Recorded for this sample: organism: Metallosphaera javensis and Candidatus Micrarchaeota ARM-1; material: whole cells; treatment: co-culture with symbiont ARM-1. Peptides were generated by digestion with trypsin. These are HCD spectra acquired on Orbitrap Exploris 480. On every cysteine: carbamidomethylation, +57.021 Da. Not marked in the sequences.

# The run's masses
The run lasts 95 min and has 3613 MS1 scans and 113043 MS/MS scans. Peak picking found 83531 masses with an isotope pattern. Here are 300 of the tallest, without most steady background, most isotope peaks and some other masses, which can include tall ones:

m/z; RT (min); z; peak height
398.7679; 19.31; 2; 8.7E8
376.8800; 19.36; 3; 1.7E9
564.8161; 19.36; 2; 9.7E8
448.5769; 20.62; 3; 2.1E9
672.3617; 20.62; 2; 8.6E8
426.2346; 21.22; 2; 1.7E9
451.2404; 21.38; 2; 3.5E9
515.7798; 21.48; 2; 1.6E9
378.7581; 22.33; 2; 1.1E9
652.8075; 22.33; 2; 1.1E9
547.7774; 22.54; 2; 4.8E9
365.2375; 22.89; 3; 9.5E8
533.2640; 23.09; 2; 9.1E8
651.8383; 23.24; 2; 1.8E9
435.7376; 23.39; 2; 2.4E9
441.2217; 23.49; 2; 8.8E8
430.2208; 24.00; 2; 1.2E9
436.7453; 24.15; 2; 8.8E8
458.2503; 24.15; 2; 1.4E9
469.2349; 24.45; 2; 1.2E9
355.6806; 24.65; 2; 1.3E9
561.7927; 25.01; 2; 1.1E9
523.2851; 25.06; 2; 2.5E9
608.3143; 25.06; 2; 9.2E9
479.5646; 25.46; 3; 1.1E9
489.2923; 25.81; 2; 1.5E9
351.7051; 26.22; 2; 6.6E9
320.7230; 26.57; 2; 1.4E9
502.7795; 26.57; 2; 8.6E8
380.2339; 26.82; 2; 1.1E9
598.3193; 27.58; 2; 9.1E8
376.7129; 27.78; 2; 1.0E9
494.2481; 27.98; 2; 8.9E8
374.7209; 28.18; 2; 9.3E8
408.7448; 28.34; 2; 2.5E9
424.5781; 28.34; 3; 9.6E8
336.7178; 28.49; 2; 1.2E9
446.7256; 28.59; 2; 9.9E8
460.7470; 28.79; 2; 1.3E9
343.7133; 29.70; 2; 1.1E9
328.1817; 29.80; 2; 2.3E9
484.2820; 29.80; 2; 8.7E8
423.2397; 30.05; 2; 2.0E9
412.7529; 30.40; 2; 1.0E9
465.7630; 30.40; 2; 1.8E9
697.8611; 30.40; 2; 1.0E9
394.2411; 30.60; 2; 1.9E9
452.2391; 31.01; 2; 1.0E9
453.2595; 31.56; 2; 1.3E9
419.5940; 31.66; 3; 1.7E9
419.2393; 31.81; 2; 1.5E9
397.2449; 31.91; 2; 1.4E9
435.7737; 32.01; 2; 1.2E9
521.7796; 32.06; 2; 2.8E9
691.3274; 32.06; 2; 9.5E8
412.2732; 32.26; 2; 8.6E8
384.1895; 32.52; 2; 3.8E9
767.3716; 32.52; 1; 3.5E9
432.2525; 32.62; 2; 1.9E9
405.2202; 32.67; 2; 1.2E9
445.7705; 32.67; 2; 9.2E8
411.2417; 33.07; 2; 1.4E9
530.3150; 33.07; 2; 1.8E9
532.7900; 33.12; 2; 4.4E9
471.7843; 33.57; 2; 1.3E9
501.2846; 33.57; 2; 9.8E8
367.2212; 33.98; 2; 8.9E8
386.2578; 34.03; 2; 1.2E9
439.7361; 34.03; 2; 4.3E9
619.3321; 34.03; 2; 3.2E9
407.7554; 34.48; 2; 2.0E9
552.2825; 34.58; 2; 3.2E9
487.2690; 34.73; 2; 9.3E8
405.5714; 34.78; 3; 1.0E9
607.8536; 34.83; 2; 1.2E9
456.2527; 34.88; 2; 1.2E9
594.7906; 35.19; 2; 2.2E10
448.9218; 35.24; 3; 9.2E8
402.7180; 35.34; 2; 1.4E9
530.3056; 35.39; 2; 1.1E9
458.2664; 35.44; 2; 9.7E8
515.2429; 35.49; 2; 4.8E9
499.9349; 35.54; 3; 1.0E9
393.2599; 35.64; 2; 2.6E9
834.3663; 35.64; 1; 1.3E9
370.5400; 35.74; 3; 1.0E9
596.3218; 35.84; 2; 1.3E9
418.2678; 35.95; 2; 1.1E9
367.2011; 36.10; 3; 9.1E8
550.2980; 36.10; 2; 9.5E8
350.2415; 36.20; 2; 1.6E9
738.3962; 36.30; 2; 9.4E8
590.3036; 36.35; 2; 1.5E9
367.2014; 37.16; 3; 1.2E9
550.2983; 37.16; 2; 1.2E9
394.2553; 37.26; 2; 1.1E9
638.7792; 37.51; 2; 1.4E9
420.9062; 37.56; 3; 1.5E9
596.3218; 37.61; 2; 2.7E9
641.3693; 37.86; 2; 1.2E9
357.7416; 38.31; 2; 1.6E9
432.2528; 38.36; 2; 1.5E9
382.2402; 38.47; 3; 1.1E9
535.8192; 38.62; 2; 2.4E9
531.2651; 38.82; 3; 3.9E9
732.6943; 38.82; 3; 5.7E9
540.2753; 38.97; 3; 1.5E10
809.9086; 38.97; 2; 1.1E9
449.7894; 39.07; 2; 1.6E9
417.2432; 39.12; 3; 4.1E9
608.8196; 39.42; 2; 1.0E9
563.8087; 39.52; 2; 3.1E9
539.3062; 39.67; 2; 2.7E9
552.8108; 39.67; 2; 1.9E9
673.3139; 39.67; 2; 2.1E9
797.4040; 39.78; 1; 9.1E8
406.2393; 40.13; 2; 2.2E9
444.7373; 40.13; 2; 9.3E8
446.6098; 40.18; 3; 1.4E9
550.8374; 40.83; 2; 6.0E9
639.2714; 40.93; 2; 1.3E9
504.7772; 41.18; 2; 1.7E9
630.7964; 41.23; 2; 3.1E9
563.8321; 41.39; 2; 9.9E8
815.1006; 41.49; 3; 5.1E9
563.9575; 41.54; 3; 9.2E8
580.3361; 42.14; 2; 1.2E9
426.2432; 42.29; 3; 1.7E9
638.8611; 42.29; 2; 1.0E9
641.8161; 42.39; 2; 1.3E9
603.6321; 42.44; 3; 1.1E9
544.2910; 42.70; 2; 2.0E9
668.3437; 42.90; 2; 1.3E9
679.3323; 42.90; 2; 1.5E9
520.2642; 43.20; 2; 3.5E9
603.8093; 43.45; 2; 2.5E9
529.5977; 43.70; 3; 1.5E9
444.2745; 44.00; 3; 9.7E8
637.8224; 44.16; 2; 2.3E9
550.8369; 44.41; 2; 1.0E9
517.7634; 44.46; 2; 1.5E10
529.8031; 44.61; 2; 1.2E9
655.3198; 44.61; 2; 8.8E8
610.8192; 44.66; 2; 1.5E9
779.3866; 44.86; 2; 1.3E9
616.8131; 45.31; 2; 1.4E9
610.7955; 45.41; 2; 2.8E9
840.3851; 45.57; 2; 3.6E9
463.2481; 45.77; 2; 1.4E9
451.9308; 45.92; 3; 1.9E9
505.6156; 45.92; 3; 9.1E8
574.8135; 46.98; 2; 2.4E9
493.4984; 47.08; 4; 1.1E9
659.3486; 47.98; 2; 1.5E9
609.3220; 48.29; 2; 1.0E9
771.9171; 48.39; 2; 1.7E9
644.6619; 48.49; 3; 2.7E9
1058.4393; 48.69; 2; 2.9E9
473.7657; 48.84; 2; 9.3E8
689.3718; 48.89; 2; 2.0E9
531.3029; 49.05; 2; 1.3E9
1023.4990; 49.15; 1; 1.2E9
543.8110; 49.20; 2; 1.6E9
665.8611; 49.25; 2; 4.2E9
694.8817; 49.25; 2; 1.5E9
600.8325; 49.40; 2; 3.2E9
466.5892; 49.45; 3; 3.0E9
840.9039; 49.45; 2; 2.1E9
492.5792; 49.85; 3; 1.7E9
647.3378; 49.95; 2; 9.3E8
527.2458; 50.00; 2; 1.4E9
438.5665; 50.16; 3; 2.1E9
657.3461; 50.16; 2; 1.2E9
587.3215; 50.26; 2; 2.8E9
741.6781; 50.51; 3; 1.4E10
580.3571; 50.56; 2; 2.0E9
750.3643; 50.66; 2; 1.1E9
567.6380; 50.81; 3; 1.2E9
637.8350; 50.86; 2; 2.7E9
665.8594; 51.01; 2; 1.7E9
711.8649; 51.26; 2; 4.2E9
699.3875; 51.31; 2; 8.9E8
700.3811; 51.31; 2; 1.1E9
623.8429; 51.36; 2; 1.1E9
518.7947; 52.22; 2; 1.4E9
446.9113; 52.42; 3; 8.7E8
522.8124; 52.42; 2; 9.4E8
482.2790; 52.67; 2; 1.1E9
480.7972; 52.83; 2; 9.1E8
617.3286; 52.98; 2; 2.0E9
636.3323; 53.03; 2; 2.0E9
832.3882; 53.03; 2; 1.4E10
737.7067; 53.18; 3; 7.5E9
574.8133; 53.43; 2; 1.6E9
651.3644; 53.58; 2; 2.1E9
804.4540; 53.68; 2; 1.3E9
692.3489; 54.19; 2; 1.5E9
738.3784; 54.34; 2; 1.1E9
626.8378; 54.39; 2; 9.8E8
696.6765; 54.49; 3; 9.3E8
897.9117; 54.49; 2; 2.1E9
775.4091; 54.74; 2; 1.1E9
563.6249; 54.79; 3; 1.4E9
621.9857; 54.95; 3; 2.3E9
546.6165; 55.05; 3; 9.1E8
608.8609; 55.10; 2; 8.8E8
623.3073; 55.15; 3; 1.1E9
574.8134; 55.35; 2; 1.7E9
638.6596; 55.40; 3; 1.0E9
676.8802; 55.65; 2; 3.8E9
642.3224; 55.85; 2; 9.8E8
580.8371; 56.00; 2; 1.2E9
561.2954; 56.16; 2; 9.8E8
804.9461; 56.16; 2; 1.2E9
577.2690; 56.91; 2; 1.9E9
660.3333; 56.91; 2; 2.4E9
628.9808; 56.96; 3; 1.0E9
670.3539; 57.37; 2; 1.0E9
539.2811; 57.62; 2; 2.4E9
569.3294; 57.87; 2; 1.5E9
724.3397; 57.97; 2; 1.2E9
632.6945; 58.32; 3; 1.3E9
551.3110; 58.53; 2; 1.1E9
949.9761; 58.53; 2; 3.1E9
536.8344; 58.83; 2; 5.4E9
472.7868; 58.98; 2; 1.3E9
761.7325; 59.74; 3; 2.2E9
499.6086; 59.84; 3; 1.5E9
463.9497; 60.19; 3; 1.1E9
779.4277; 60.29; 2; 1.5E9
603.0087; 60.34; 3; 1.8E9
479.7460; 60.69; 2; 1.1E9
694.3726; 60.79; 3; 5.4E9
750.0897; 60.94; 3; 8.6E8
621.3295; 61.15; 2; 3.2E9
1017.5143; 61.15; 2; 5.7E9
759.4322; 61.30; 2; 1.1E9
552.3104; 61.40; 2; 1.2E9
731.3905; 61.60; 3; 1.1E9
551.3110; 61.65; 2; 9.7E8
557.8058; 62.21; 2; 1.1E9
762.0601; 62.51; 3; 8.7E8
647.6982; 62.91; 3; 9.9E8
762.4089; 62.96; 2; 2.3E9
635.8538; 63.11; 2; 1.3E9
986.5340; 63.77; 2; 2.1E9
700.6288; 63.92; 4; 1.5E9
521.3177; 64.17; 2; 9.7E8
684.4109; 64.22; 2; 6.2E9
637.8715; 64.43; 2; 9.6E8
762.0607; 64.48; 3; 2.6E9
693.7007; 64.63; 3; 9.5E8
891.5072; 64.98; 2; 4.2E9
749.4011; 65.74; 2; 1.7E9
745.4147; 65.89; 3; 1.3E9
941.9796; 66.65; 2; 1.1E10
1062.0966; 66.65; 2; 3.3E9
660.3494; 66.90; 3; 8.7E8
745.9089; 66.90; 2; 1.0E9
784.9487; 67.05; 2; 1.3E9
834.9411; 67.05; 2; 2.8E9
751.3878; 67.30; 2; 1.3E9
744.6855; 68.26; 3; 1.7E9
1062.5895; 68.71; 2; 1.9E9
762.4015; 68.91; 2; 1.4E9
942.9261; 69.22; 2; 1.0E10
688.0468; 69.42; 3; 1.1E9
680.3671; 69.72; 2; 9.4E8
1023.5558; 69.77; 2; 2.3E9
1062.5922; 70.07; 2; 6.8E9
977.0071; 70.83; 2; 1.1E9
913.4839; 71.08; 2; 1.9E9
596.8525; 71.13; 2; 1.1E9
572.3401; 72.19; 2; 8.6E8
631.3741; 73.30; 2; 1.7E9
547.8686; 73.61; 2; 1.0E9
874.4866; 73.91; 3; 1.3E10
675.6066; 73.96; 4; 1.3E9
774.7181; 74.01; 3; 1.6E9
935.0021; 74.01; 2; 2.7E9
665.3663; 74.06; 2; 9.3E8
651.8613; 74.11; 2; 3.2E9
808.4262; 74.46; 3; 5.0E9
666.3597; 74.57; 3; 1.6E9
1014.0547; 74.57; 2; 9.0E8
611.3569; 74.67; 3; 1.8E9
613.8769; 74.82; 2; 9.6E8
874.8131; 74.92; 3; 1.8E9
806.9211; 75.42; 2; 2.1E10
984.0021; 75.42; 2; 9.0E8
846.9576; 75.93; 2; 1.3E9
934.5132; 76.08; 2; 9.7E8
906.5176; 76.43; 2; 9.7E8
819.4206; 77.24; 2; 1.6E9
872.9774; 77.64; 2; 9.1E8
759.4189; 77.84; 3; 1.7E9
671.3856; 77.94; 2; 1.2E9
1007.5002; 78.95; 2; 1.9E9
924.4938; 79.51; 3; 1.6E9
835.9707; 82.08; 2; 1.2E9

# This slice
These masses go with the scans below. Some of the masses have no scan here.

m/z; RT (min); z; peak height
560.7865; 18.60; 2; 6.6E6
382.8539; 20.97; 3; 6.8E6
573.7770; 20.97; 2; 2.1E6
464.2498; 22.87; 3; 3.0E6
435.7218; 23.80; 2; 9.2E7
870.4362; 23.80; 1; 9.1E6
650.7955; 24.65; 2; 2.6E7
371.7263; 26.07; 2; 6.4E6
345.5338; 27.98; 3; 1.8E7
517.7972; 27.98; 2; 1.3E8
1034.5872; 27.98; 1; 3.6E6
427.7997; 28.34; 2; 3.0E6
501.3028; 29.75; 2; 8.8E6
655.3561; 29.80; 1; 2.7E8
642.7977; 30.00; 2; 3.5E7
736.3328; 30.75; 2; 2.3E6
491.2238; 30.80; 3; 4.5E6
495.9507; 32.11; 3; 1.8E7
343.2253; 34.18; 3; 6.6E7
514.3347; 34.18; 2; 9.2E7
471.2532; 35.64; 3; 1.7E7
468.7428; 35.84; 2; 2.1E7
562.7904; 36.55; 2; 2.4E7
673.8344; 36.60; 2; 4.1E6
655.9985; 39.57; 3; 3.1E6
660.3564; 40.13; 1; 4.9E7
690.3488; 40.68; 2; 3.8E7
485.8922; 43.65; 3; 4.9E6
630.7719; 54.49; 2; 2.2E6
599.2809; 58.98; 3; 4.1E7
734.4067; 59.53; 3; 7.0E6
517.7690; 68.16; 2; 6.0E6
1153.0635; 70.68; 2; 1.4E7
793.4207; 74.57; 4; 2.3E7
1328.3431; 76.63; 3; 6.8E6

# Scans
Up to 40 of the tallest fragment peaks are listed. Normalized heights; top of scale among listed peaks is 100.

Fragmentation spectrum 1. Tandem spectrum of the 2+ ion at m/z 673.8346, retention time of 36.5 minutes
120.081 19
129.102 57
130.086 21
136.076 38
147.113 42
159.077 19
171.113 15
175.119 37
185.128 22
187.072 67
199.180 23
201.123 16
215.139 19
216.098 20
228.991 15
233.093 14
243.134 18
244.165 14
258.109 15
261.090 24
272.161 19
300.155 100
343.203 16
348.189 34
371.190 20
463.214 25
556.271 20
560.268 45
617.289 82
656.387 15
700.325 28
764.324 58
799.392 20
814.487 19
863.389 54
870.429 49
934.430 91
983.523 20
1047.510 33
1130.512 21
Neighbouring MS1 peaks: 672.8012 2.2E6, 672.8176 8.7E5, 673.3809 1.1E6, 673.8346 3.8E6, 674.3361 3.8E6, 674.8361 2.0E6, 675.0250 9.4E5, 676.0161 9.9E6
Assignment: no reliable match

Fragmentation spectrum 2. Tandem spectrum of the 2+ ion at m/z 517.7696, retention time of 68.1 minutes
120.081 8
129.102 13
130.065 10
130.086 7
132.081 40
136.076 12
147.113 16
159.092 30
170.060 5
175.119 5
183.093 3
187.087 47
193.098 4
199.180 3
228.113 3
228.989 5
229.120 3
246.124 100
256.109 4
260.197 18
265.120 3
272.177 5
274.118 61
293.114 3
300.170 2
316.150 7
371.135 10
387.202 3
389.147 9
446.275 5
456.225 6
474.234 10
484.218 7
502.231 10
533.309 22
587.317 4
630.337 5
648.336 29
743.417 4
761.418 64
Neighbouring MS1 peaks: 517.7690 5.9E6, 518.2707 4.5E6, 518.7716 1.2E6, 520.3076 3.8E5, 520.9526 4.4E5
Assignment: SWIDSWLK - very high, 99%
Assignments:
129.10	y(1)-H2O
130.09	y(1)-NH3
147.11	y(1)
159.09	immonium W
229.12	int. ID
246.12	a(2)
256.11	b(2)-H2O
260.20	y(2)
272.18	int. WI-CO
274.12	b(2)
300.17	int. WI
316.15	int. IDS
371.14	int. DSW-H2O
387.20	b(3)
389.15	int. DSW
446.28	y(3)
474.23	a(4)
484.22	b(4)-H2O
502.23	b(4)
533.31	y(4)
648.34	y(5)
761.42	y(6)

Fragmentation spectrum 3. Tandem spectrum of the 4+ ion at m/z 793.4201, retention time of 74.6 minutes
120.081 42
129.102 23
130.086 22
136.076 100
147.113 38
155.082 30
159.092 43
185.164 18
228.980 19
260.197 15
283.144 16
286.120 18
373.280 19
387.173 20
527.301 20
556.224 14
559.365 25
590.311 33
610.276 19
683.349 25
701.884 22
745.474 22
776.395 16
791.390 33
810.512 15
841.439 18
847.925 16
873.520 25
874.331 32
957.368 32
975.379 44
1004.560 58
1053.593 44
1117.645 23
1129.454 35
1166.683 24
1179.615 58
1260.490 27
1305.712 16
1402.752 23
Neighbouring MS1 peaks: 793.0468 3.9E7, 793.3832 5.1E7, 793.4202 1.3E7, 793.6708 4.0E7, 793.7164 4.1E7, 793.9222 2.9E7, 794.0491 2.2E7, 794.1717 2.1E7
Assignment: VLNK[+14.0157]VLEQDLYFITDWPAEARPFYTK - very low, 25% or VLNKVLE[+14.0157]QDLYFITDWPAEARPFYTK - very low, 10%
Assignments (top candidate):
120.08	immonium F
129.10	y(1)-H2O
130.09	y(1)-NH3
136.08	immonium Y
147.11	y(1)
159.09	immonium W
185.16	a(2)
527.30	b(9)²⁺
590.31	y(10)²⁺
683.35	y(11)²⁺
791.39	y(13)²⁺
810.51	b(7)
847.93	y(14)²⁺
1053.59	b(9)
1166.68	b(10)
1179.62	y(10)

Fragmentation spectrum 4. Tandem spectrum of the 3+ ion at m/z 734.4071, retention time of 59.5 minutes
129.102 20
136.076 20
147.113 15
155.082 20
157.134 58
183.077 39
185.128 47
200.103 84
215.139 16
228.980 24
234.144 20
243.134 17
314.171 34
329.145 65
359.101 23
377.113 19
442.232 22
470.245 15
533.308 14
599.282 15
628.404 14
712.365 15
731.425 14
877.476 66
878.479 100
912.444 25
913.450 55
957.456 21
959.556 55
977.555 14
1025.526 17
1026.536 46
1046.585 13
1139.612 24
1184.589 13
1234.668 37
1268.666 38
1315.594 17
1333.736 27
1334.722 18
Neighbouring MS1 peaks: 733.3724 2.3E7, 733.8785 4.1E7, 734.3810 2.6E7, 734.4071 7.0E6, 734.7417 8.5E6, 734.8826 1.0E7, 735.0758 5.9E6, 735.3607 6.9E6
Assignment: IAELEAQIVSTSPFSPELK[+14.0157]K - very low, 30% or IAELEAQIVSTSPFSPE[+14.0157]LKK - very low, 10%
Assignments (top candidate):
129.10	y(1)-H2O
147.11	y(1)
157.13	a(2)
185.13	b(2)
314.17	b(3)
329.15	int. EAQ
442.23	int. LEAQ
628.40	y(5)
959.56	y(8)
1046.59	y(9)
1234.67	y(11)
1333.74	y(12)

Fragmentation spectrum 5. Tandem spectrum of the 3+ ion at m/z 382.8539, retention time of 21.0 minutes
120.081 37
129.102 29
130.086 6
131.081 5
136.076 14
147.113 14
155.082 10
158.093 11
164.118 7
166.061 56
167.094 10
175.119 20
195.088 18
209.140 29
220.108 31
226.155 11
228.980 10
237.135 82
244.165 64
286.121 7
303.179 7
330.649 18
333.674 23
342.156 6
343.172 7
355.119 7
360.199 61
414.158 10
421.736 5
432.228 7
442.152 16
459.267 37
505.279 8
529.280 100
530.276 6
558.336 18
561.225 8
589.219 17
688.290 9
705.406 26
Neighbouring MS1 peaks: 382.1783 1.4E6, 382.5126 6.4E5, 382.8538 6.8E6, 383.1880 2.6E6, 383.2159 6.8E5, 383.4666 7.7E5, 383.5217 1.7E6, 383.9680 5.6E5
Assignment: SCGHFVVGGAR - very high, 99%
Assignments:
120.08	immonium F
158.09	y(1)-NH3
175.12	y(1)
303.18	y(3)
342.16	int. GHF
343.17	y(4)-NH3
355.12	int. CGH
360.20	y(4)
414.16	a(4)
421.74	y(8)²⁺
442.15	b(4)
459.27	y(5)
558.34	y(6)
561.23	a(5)
589.22	b(5)
688.29	b(6)
705.41	y(7)

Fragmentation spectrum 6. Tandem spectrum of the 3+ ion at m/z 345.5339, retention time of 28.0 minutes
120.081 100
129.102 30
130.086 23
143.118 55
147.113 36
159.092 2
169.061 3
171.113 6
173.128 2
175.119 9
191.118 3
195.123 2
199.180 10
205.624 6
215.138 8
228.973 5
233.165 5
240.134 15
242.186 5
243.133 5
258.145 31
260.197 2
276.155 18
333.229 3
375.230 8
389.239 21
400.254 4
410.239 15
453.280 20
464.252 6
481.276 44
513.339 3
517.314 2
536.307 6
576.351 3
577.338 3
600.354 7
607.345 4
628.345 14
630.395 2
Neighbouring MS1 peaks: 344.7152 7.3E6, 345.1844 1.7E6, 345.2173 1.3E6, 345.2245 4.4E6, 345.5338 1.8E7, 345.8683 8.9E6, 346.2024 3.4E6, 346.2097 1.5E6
Assignment: EGVK[+14.0157]AFLEK - high, 90%
Assignments:
120.08	immonium F
129.10	y(1)-H2O
130.09	y(1)-NH3
147.11	y(1)
169.06	b(2)-H2O
195.12	y(3)²⁺
205.62	b(4)-H2O²⁺
215.14	int. LE-CO
242.19	int. VK[+14.0157]
243.13	int. LE
258.15	a(3)
276.16	y(2)
375.23	y(6)²⁺
389.24	y(3)
410.24	b(4)-H2O
453.28	y(8)²⁺
481.28	b(5)-H2O
536.31	y(4)
607.35	y(5)
628.35	b(6)-H2O

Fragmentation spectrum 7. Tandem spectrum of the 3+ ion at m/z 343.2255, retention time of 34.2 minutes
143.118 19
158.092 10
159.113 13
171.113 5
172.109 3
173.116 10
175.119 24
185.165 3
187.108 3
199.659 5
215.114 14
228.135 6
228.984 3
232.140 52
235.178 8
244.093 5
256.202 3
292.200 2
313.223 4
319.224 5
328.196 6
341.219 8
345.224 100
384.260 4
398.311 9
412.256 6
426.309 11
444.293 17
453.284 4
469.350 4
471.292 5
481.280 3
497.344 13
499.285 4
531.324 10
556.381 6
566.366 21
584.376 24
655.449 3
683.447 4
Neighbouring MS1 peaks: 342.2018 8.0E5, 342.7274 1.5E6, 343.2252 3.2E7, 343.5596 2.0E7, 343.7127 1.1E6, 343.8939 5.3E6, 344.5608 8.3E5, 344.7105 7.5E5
Assignment: VK[+14.0157]ALASVLGR - high, 85%
Assignments:
143.12	int. LG-CO
158.09	y(1)-NH3
159.11	int. SV-CO
171.11	int. LG
173.12	y(3)²⁺
175.12	y(1)
187.11	int. SV
215.11	y(2)-NH3
232.14	y(2)
313.22	b(3)
328.20	y(3)-NH3
345.22	y(3)
398.31	a(4)
426.31	b(4)
444.29	y(4)
469.35	a(5)
497.34	b(5)
531.32	y(5)
556.38	a(6)
566.37	b(6)-H2O
584.38	b(6)
655.45	a(7)
683.45	b(7)

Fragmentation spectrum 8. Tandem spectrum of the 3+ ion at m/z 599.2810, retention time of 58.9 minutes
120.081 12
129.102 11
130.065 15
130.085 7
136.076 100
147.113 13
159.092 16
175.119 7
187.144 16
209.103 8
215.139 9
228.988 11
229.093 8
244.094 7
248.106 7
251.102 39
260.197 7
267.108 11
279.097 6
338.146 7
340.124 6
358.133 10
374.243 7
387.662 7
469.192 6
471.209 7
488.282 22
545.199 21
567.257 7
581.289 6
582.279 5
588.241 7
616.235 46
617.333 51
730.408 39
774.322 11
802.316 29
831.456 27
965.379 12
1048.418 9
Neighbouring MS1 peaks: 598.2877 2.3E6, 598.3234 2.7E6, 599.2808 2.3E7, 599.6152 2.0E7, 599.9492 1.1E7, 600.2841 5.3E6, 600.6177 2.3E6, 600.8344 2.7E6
Assignment: DYEHAWYTLENNLK - very high, 99%
Assignments:
129.10	y(1)-H2O
130.09	y(1)-NH3
136.08	immonium Y
147.11	y(1)
159.09	immonium W
187.14	int. TL-CO
209.10	int. HA
215.14	int. TL
229.09	int. NN
244.09	int. EN
251.10	a(2)
260.20	y(2)
267.11	int. EH
279.10	b(2)
338.15	int. EHA
340.12	int. ENN-H2O
358.13	int. ENN
374.24	y(3)
488.28	y(4)
545.20	b(4)
588.24	a(5)
616.24	b(5)
730.41	y(6)
774.32	a(6)
802.32	b(6)
831.46	y(7)
965.38	b(7)
1048.42	b(8)-H2O

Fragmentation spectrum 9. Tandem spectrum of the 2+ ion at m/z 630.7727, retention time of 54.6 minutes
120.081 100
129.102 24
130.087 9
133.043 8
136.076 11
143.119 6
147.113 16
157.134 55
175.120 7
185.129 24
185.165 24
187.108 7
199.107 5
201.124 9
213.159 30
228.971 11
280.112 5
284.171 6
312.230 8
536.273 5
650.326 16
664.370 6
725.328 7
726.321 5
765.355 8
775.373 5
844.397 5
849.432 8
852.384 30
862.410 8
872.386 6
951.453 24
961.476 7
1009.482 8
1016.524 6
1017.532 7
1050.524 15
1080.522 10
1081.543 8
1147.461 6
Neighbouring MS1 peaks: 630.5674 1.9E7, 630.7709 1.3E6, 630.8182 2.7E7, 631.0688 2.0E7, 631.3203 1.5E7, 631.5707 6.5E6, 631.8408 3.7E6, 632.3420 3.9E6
Assignment: IDCFYDYHK - high, 85%
Assignments:
120.08	immonium F
129.10	y(1)-H2O
130.09	y(1)-NH3
133.04	immonium C(cam)
136.08	immonium Y
147.11	y(1)
201.12	a(2)
284.17	y(2)
725.33	y(5)
872.39	y(6)
1147.46	y(8)

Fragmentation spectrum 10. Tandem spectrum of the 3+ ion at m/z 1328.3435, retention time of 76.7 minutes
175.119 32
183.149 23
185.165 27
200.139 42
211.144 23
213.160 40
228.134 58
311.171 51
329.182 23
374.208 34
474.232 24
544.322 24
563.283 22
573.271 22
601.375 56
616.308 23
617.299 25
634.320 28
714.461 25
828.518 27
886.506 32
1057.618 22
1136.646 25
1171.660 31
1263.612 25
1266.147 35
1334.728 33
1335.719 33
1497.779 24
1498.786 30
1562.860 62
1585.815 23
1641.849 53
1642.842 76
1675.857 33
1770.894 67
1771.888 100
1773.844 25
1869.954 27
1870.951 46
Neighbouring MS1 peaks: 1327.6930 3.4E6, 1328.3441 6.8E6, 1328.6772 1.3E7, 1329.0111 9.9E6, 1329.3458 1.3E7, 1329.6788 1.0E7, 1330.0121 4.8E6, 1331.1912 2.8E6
Assignment: NLTYAAPIFLTM[+15.9949]TPVENNIEGDPTEVHIGDIPIMLK - high, 90%
Assignments:
200.14	a(2)
228.13	b(2)
311.17	b(3)-H2O
329.18	b(3)
374.21	y(3)-NH3
474.23	b(4)-H2O
563.28	b(5)
601.38	y(5)
616.31	b(6)-H2O
634.32	b(6)
714.46	y(6)
886.51	y(8)
1136.65	y(10)
1562.86	y(14)

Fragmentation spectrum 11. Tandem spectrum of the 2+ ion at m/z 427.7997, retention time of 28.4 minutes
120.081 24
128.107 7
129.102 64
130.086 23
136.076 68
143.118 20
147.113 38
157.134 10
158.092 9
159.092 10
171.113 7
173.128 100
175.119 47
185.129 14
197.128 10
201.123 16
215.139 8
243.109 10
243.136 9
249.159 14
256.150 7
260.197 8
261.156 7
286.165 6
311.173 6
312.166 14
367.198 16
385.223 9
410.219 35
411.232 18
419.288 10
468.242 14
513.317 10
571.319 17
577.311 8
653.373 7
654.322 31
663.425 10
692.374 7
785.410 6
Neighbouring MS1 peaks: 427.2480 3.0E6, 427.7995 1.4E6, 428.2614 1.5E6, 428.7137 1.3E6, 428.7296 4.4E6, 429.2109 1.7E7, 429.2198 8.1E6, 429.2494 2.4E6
Assignment: RLVLVVR - low, 60%
Assignments:
158.09	y(1)-NH3
175.12	y(1)
419.29	prec-NH3²⁺

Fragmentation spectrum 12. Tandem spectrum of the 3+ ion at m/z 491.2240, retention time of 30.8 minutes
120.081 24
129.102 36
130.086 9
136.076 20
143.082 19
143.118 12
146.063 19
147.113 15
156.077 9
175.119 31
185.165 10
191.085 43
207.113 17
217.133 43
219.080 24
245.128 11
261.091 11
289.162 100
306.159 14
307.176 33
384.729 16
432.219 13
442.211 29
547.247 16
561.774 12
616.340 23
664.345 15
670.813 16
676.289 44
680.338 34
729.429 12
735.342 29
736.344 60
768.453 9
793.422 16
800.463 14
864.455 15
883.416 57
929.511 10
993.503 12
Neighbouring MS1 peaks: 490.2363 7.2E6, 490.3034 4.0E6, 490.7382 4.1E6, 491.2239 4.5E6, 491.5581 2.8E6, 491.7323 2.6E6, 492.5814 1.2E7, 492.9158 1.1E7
Assignment: MSMEEAITEM[+15.9949]RK - very high, 99%
Assignments:
129.10	y(1)-H2O
130.09	y(1)-NH3
147.11	y(1)
191.09	a(2)
219.08	b(2)
561.77	y(9)²⁺
616.34	y(5)-CH4SO
670.81	y(11)²⁺
680.34	y(5)
729.43	y(6)-CH4SO
793.42	y(6)
800.46	y(7)-CH4SO
864.46	y(7)
993.50	y(8)

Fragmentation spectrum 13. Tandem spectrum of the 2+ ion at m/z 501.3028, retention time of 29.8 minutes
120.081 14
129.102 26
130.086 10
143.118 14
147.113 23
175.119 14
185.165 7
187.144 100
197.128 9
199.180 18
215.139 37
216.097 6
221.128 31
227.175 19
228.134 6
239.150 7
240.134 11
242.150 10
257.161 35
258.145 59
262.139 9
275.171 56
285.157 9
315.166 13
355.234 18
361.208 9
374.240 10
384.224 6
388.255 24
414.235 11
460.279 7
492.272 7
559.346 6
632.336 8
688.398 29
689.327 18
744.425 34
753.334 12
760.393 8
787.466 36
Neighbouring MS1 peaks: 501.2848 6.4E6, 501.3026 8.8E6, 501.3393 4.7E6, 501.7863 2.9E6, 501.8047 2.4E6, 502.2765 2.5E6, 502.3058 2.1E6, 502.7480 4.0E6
Assignment: TLVSQVVQK - very high, 99%
Assignments:
129.10	y(1)-H2O
130.09	y(1)-NH3
147.11	y(1)
187.14	a(2)
197.13	b(2)-H2O
215.14	b(2)
216.10	int. SQ
228.13	int. QV
257.16	y(2)-H2O
258.15	y(2)-NH3
275.17	y(2)
374.24	y(3)
414.24	int. VSQV
688.40	y(6)
787.47	y(7)
Likely co-fragmented peptide: SGIGQVVVDK, charge 2, m/z 501.28; its peaks: y(2) 262.14, b(4) 315.17, y(3) 361.21, y(4) 460.28, y(5) 559.35, y(7) 744.43

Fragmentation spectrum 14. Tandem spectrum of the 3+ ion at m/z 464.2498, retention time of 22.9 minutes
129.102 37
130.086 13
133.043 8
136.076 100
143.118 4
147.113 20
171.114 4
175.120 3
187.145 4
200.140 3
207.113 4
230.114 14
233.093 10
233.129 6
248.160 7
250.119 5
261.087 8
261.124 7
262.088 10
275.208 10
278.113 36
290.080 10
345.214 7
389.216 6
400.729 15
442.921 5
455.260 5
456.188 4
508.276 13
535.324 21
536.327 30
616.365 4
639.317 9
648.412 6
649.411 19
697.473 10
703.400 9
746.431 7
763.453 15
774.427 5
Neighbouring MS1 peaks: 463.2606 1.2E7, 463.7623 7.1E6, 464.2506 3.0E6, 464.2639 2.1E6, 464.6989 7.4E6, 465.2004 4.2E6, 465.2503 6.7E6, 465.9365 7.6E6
Assignment: not identified

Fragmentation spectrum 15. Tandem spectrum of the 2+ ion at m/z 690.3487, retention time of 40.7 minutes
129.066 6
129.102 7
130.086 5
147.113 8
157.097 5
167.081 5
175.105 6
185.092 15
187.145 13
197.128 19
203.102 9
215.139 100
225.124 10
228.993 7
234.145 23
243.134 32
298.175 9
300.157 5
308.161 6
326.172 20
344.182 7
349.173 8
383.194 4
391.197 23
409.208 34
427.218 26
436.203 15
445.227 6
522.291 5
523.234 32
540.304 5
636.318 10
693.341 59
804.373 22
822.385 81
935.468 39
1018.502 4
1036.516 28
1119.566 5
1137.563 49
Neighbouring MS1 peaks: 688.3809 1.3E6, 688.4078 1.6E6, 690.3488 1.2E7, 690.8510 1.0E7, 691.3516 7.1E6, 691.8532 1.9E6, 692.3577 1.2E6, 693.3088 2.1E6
Assignment: EITTIEGLSSDSK - very high, 99%
Assignments:
129.10	y(1)-H2O
130.09	y(1)-NH3
147.11	y(1)
185.09	int. TT-H2O
203.10	int. TT
215.14	a(2)
225.12	b(2)-H2O
234.15	y(2)
243.13	b(2)
300.16	int. IEG
326.17	b(3)-H2O
344.18	b(3)
349.17	y(3)
427.22	b(4)-H2O
436.20	y(4)
445.23	b(4)
523.23	y(5)
540.30	b(5)-H2O
636.32	y(6)
693.34	y(7)
804.37	y(8)-H2O
822.39	y(8)
935.47	y(9)
1018.50	y(10)-H2O
1036.52	y(10)
1137.56	y(11)

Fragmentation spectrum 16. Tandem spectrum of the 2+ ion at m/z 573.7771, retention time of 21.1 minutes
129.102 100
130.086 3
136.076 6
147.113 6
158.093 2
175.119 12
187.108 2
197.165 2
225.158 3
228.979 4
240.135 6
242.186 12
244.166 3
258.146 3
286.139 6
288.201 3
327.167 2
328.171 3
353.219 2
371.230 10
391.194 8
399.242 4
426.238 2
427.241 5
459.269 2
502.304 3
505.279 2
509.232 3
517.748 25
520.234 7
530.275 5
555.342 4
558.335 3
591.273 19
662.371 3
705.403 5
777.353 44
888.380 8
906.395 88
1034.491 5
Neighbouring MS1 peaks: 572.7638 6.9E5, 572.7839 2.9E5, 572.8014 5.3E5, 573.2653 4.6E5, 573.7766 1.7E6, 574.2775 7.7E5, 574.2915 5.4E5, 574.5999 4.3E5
The same neutral mass as scan 5, in a different charge state and at about the same time. Shared peaks include scan 5's y(1), y(5), y(6) and y(7).
Assignment: SCGHFVVGGAR - high, 90%
Assignments:
158.09	y(1)-NH3
175.12	y(1)
459.27	y(5)
558.34	y(6)
705.40	y(7)

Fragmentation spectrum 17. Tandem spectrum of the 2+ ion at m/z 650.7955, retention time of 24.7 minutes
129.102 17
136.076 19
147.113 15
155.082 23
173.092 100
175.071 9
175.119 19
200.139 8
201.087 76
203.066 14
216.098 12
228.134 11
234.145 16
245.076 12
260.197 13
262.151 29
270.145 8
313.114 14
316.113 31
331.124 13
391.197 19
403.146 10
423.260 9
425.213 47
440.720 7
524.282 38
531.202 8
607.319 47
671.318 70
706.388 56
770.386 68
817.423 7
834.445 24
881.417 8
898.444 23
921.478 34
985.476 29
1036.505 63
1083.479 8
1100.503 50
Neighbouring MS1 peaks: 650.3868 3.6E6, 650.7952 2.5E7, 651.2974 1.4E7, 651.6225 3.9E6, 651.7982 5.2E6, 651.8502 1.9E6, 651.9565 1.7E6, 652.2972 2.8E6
Assignment: AEDSQVM[+15.9949]VYSR - very high, 99%
Assignments:
136.08	immonium Y
173.09	a(2)
175.07	int. DS-CO
175.12	y(1)
200.14	int. QV-CO
201.09	b(2)
203.07	int. DS
216.10	int. SQ
228.13	int. QV
245.08	int. ED
262.15	y(2)
313.11	int. DSQ-H2O
316.11	b(3)
331.12	int. DSQ
403.15	b(4)
425.21	y(3)
440.72	y(7)-H2O²⁺
524.28	y(4)
531.20	b(5)
607.32	y(5)-CH4SO
671.32	y(5)
706.39	y(6)-CH4SO
770.39	y(6)
834.45	y(7)-CH4SO
881.42	y(7)-NH3
898.44	y(7)
921.48	y(8)-CH4SO
985.48	y(8)
1036.51	y(9)-CH4SO
1083.48	y(9)-NH3
1100.50	y(9)

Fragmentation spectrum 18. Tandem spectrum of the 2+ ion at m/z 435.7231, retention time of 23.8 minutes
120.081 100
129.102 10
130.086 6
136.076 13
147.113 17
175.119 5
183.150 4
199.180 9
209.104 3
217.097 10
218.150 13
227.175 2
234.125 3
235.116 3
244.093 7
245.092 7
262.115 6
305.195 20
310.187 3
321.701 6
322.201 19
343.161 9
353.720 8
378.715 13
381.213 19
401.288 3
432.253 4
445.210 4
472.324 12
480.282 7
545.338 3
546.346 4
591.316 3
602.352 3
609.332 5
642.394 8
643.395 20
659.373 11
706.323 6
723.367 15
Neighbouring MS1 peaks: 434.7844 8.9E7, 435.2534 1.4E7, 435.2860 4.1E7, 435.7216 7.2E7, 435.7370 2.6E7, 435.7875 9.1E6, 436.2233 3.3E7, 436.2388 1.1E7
Assignment: FNEVYAK - very high, 99%
Assignments:
120.08	immonium F
129.10	y(1)-H2O
130.09	y(1)-NH3
136.08	immonium Y
147.11	y(1)
218.15	y(2)
234.13	a(2)
244.09	int. NE
245.09	b(2)-NH3
262.12	b(2)
343.16	int. NEV
381.21	y(3)
480.28	y(4)
591.32	y(5)-H2O
706.32	b(6)-H2O
723.37	y(6)

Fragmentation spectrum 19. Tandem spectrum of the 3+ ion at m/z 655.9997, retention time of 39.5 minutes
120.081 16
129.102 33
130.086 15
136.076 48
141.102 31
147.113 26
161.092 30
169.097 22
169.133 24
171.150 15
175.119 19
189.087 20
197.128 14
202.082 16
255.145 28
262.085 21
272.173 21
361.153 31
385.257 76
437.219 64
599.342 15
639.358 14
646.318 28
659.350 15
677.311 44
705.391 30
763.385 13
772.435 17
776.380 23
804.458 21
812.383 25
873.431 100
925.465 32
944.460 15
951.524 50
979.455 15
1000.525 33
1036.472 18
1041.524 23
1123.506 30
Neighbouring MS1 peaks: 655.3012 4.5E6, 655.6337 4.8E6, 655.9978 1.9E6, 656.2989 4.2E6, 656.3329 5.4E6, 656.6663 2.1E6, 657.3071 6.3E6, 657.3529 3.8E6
Assignment: YYKEVELPAPVDENTAK - high, 90%
Assignments:
129.10	y(1)-H2O
130.09	y(1)-NH3
136.08	immonium Y
147.11	y(1)
437.22	y(8)²⁺
677.31	y(6)
776.38	y(7)
812.38	b(6)
873.43	y(8)
925.47	b(7)
944.46	y(9)
1041.52	y(10)

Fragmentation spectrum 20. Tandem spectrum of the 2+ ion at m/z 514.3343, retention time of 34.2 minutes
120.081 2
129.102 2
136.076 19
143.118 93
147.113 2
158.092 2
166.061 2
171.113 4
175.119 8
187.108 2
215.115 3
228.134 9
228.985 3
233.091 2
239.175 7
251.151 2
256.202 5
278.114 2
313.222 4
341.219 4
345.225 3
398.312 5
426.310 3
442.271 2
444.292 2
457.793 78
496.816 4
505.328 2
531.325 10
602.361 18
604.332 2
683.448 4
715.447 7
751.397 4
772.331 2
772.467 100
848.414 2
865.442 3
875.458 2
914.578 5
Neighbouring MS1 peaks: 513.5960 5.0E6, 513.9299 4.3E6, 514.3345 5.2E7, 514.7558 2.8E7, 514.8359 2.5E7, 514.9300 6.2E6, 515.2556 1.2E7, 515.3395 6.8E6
Same neutral mass and time as scan 7, whose b(3), b(4), b(7), y(3), y(4) and y(5) are here too. So it is probably the same peptide, though this scan can't settle it alone.
Assignment: not identified

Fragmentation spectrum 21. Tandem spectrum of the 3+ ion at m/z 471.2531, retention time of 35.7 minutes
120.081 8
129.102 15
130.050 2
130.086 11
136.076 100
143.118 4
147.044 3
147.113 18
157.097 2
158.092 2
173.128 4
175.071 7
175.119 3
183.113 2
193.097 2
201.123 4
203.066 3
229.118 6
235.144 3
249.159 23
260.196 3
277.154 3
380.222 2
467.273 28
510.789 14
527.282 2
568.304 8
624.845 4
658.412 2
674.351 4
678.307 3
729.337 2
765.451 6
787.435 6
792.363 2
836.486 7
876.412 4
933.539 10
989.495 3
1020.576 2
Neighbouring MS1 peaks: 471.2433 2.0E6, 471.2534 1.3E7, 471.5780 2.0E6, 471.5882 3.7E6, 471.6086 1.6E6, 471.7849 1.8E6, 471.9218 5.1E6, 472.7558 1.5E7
Assignment: YLDSPASK[+14.0157]EFLK - moderate, 65% or YLDSPASKE[+14.0157]FLK - very low, 20%
Assignments (top candidate):
120.08	immonium F
129.10	y(1)-H2O
130.09	y(1)-NH3
136.08	immonium Y
147.11	y(1)
175.07	int. DS-CO
201.12	int. LD-CO
203.07	int. DS
229.12	int. LD
249.16	a(2)
260.20	y(2)
277.15	b(2)
467.27	y(8)²⁺
510.79	y(9)²⁺
527.28	int. PASK[+14.0157]E
568.30	y(10)²⁺
624.85	y(11)²⁺
674.35	int. PASK[+14.0157]EF
765.45	y(6)
836.49	y(7)
933.54	y(8)
1020.58	y(9)

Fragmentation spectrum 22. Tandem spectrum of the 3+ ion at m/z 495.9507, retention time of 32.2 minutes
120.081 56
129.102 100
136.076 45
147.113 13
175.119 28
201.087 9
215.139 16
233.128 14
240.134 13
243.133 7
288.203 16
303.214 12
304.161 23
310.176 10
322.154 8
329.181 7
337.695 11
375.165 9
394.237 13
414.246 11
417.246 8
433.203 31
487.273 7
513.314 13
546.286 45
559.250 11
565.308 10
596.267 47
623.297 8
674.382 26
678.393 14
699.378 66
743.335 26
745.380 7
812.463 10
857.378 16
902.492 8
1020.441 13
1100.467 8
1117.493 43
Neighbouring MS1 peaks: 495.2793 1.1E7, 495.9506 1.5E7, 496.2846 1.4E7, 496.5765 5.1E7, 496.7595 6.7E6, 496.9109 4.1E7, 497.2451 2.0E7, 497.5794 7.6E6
Assignment: RGVTVADLKEEIR - very high, 99%
Assignments:
175.12	y(1)
288.20	y(2)
329.18	y(5)-NH3²⁺
337.70	y(5)²⁺
394.24	y(6)²⁺
414.25	b(4)
417.25	y(3)
487.27	y(8)²⁺
513.31	b(5)
546.29	y(4)
674.38	y(5)
699.38	b(7)
812.46	b(8)
902.49	y(7)
Likely co-fragmented peptide: LEKPYNFYEER, charge 3, m/z 496.58; its peaks: b(2) 243.13, y(2) 304.16, y(3) 433.20, y(4) 596.27, y(5) 743.34, y(6) 857.38, y(7) 1020.44, y(8) 1117.49

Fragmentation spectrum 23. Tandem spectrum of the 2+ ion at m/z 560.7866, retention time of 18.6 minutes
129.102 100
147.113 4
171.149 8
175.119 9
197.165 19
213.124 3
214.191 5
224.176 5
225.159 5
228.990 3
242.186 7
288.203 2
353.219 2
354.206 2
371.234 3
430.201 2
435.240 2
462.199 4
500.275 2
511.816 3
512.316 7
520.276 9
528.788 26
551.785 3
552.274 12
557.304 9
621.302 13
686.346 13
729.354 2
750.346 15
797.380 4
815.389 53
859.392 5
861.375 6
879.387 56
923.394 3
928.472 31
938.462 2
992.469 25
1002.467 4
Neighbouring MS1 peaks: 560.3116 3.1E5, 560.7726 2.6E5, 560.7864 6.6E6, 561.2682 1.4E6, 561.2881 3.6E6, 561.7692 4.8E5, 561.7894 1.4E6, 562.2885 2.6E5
Assignment: KIEEGEM[+15.9949]IR - very high, 99%
Assignments:
175.12	y(1)
214.19	a(2)
224.18	b(2)-H2O
225.16	b(2)-NH3
242.19	b(2)
288.20	y(2)
353.22	b(3)-H2O
354.21	b(3)-NH3
371.23	b(3)
435.24	y(3)
500.28	b(4)
528.79	prec-CH4SO²⁺
551.79	prec-H2O²⁺
552.27	prec-NH3²⁺
557.30	y(5)-CH4SO
621.30	y(5)
686.35	b(6)
750.35	y(6)
815.39	y(7)-CH4SO
861.38	y(7)-H2O
879.39	y(7)
928.47	y(8)-CH4SO
992.47	y(8)

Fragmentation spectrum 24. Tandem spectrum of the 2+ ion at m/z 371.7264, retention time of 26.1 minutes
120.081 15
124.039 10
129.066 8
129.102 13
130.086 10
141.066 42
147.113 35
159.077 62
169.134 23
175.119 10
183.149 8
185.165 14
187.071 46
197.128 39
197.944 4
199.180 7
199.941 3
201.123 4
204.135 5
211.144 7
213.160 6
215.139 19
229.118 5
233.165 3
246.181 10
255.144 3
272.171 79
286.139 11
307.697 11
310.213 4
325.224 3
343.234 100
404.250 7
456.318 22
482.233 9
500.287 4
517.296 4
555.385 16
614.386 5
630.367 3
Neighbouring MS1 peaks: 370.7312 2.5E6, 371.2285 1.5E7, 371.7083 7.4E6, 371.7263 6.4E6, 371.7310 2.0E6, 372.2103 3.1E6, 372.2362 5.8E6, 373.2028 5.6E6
Assignment: GAPISIGK - low, 55%
Assignments:
129.07	b(2)
129.10	y(1)-H2O
130.09	y(1)-NH3
147.11	y(1)
204.14	y(2)
307.70	y(6)²⁺
404.25	y(4)
614.39	y(6)

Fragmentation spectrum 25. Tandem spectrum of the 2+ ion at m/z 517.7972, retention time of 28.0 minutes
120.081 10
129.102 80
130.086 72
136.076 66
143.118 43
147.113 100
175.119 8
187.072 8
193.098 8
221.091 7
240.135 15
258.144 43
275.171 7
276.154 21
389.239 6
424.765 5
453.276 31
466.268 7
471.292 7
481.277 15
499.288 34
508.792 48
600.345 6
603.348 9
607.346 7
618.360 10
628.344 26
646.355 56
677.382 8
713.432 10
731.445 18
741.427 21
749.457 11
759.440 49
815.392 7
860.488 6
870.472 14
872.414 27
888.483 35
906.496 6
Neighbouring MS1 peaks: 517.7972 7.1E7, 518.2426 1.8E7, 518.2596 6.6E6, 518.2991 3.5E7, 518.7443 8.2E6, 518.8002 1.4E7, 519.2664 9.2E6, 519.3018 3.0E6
The same neutral mass as scan 6, at another charge and at about the same time. Recurring here: that scan's y(1), y(2), y(3), y(5) and y(8)²⁺.
Assignment: EGVK[+14.0157]AFLEK - high, 90%
Assignments:
120.08	immonium F
129.10	y(1)-H2O
130.09	y(1)-NH3
147.11	y(1)
187.07	b(2)
258.14	a(3)
276.15	y(2)
389.24	y(3)
424.77	y(7)²⁺
453.28	y(8)²⁺
471.29	a(5)
481.28	b(5)-H2O
499.29	b(5)
508.79	prec-H2O²⁺
607.35	y(5)
618.36	a(6)
628.34	b(6)-H2O
646.36	b(6)
731.45	y(6)-H2O
741.43	b(7)-H2O
749.46	y(6)
759.44	b(7)
860.49	a(8)
870.47	b(8)-H2O
888.48	b(8)

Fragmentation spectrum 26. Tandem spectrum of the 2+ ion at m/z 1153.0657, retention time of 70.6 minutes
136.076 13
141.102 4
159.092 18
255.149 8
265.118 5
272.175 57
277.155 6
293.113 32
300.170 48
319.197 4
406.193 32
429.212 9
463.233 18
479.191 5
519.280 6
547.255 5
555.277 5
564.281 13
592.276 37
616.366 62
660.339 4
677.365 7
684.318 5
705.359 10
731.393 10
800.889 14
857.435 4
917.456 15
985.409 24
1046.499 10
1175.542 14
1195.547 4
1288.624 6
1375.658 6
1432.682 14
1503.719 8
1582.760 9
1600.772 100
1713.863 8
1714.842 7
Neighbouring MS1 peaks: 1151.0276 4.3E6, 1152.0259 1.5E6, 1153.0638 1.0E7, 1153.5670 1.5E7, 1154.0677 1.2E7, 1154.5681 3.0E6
Assignment: WIYELPAGSVE[+14.0157]EGEDPLSTAK - very low, 35%
Assignments:
136.08	immonium Y
159.09	immonium W
265.12	int. YE-CO
272.18	a(2)
277.16	int. IY
293.11	int. YE
300.17	b(2)
319.20	y(3)
463.23	b(3)
519.28	int. IYEL
555.28	int. PAGSVE[+14.0157]
564.28	a(4)
592.28	b(4)
616.37	y(6)
677.37	a(5)
705.36	b(5)
731.39	y(7)
800.89	y(16)²⁺
857.44	y(17)²⁺
917.46	y(9)
1046.50	y(10)
1288.62	y(12)
1375.66	y(13)
1432.68	y(14)
1503.72	y(15)
1582.76	y(16)-H2O
1600.77	y(16)
1713.86	y(17)

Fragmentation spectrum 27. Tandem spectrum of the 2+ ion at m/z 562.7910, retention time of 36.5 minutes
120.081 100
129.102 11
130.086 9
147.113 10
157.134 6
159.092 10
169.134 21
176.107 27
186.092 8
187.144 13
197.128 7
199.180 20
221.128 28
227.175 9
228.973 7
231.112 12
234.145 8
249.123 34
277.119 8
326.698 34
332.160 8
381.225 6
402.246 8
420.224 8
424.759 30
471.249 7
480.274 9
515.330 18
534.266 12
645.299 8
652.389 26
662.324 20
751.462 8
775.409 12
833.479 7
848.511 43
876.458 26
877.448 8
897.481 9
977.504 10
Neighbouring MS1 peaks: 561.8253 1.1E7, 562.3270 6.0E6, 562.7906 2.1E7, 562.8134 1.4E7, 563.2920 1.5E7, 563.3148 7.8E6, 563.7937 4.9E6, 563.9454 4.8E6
Assignment: FTTIQNWSK - very high, 99%
Assignments:
120.08	immonium F
129.10	y(1)-H2O
130.09	y(1)-NH3
147.11	y(1)
159.09	immonium W
221.13	a(2)
231.11	b(2)-H2O
234.15	y(2)
249.12	b(2)
332.16	b(3)-H2O
420.22	y(3)
534.27	y(4)
645.30	y(5)-NH3
662.32	y(5)
775.41	y(6)
876.46	y(7)
977.50	y(8)

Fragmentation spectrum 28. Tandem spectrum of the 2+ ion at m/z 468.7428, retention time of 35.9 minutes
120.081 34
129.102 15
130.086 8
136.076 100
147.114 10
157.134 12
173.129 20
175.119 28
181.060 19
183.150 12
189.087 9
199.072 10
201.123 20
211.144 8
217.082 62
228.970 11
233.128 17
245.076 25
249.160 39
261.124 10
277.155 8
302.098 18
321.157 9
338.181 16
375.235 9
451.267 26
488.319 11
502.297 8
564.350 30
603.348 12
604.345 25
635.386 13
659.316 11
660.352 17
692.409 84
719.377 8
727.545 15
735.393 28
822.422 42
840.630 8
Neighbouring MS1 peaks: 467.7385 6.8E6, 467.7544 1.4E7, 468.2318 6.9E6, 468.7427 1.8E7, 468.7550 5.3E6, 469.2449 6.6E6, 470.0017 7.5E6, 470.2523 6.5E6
Assignment: DEGALIYR - very high, 99%
Assignments:
136.08	immonium Y
175.12	y(1)
217.08	a(2)
245.08	b(2)
249.16	int. IY-CO
277.16	int. IY
302.10	b(3)
321.16	y(2)-NH3
338.18	y(2)
451.27	y(3)
564.35	y(4)
635.39	y(5)
692.41	y(6)

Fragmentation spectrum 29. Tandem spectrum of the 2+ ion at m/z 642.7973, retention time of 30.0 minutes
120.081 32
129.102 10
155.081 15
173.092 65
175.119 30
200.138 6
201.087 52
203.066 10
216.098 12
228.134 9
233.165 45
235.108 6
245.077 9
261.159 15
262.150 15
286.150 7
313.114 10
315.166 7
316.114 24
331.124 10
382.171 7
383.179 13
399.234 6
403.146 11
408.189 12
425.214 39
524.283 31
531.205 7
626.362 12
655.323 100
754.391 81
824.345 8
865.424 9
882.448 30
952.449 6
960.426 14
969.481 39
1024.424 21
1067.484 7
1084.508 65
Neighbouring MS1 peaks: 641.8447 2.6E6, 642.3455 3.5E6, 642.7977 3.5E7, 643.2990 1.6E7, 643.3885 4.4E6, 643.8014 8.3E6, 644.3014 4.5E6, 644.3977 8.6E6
Against scan 17, this peptide measures about 16.00 Da lighter. Shared peaks include that scan's b(2), b(3), b(4), b(5), y(1), y(2), y(3) and y(4). Shifted by that mass: that scan's y(5) to 655.32, y(6) to 754.39, y(7) to 882.45, y(8) to 969.48, y(9) to 1084.51.
Assignment: AEDSQVMVYSR - very high, 99%
Assignments:
173.09	a(2)
175.12	y(1)
200.14	int. QV-CO
201.09	b(2)
203.07	int. DS
216.10	int. SQ
228.13	int. QV
245.08	int. ED
262.15	y(2)
313.11	int. DSQ-H2O
315.17	int. SQV
316.11	b(3)
331.12	int. DSQ
403.15	b(4)
408.19	y(3)-NH3
425.21	y(3)
524.28	y(4)
531.21	b(5)
655.32	y(5)
754.39	y(6)
865.42	y(7)-NH3
882.45	y(7)
952.45	y(8)-NH3
969.48	y(8)
1067.48	y(9)-NH3
1084.51	y(9)

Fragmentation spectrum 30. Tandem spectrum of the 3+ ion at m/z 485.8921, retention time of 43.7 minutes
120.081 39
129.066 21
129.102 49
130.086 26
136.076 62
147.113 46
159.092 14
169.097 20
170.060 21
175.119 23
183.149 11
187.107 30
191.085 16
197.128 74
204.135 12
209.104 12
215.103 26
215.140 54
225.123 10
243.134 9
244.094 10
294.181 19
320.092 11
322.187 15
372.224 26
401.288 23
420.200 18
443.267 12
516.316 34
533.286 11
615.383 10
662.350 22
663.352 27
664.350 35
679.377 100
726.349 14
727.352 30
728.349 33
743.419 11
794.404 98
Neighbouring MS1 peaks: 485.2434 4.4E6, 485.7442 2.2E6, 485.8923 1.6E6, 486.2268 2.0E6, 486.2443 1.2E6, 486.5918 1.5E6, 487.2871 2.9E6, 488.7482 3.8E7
Assignment: MSMEEAITEMRK - low, 60%
Assignments:
129.10	y(1)-H2O
130.09	y(1)-NH3
147.11	y(1)
191.09	a(2)
664.35	y(5)

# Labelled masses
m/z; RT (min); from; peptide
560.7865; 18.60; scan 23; KIEEGEM[+15.9949]IR
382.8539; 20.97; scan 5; SCGHFVVGGAR
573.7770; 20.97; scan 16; SCGHFVVGGAR
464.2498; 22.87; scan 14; no label
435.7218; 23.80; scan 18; FNEVYAK
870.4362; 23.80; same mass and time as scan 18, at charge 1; FNEVYAK
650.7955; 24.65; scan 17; AEDSQVM[+15.9949]VYSR
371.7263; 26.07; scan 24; GAPISIGK (uncertain)
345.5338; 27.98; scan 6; EGVK[+14.0157]AFLEK
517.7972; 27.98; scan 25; EGVK[+14.0157]AFLEK
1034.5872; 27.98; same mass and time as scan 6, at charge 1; EGVK[+14.0157]AFLEK
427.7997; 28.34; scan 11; RLVLVVR (uncertain)
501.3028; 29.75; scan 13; TLVSQVVQK
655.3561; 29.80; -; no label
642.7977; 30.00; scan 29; AEDSQVMVYSR
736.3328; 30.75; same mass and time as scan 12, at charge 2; MSMEEAITEM[+15.9949]RK
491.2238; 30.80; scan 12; MSMEEAITEM[+15.9949]RK
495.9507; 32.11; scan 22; RGVTVADLKEEIR
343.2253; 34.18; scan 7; VK[+14.0157]ALASVLGR
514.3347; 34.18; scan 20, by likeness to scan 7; VK[+14.0157]ALASVLGR
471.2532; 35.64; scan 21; YLDSPASK[+14.0157]EFLK (site uncertain)
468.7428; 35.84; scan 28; DEGALIYR
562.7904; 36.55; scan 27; FTTIQNWSK
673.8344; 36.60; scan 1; no label
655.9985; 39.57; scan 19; YYKEVELPAPVDENTAK
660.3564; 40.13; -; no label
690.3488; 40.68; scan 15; EITTIEGLSSDSK
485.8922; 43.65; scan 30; MSMEEAITEMRK (uncertain)
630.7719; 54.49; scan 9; IDCFYDYHK
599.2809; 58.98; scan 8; DYEHAWYTLENNLK
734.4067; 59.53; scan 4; IAELEAQIVSTSPFSPELK[+14.0157]K (only a guess)
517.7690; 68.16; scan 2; SWIDSWLK
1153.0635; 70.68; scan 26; WIYELPAGSVE[+14.0157]EGEDPLSTAK (only a guess)
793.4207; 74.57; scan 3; VLNK[+14.0157]VLEQDLYFITDWPAEARPFYTK (only a guess)
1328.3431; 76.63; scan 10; NLTYAAPIFLTM[+15.9949]TPVENNIEGDPTEVHIGDIPIMLK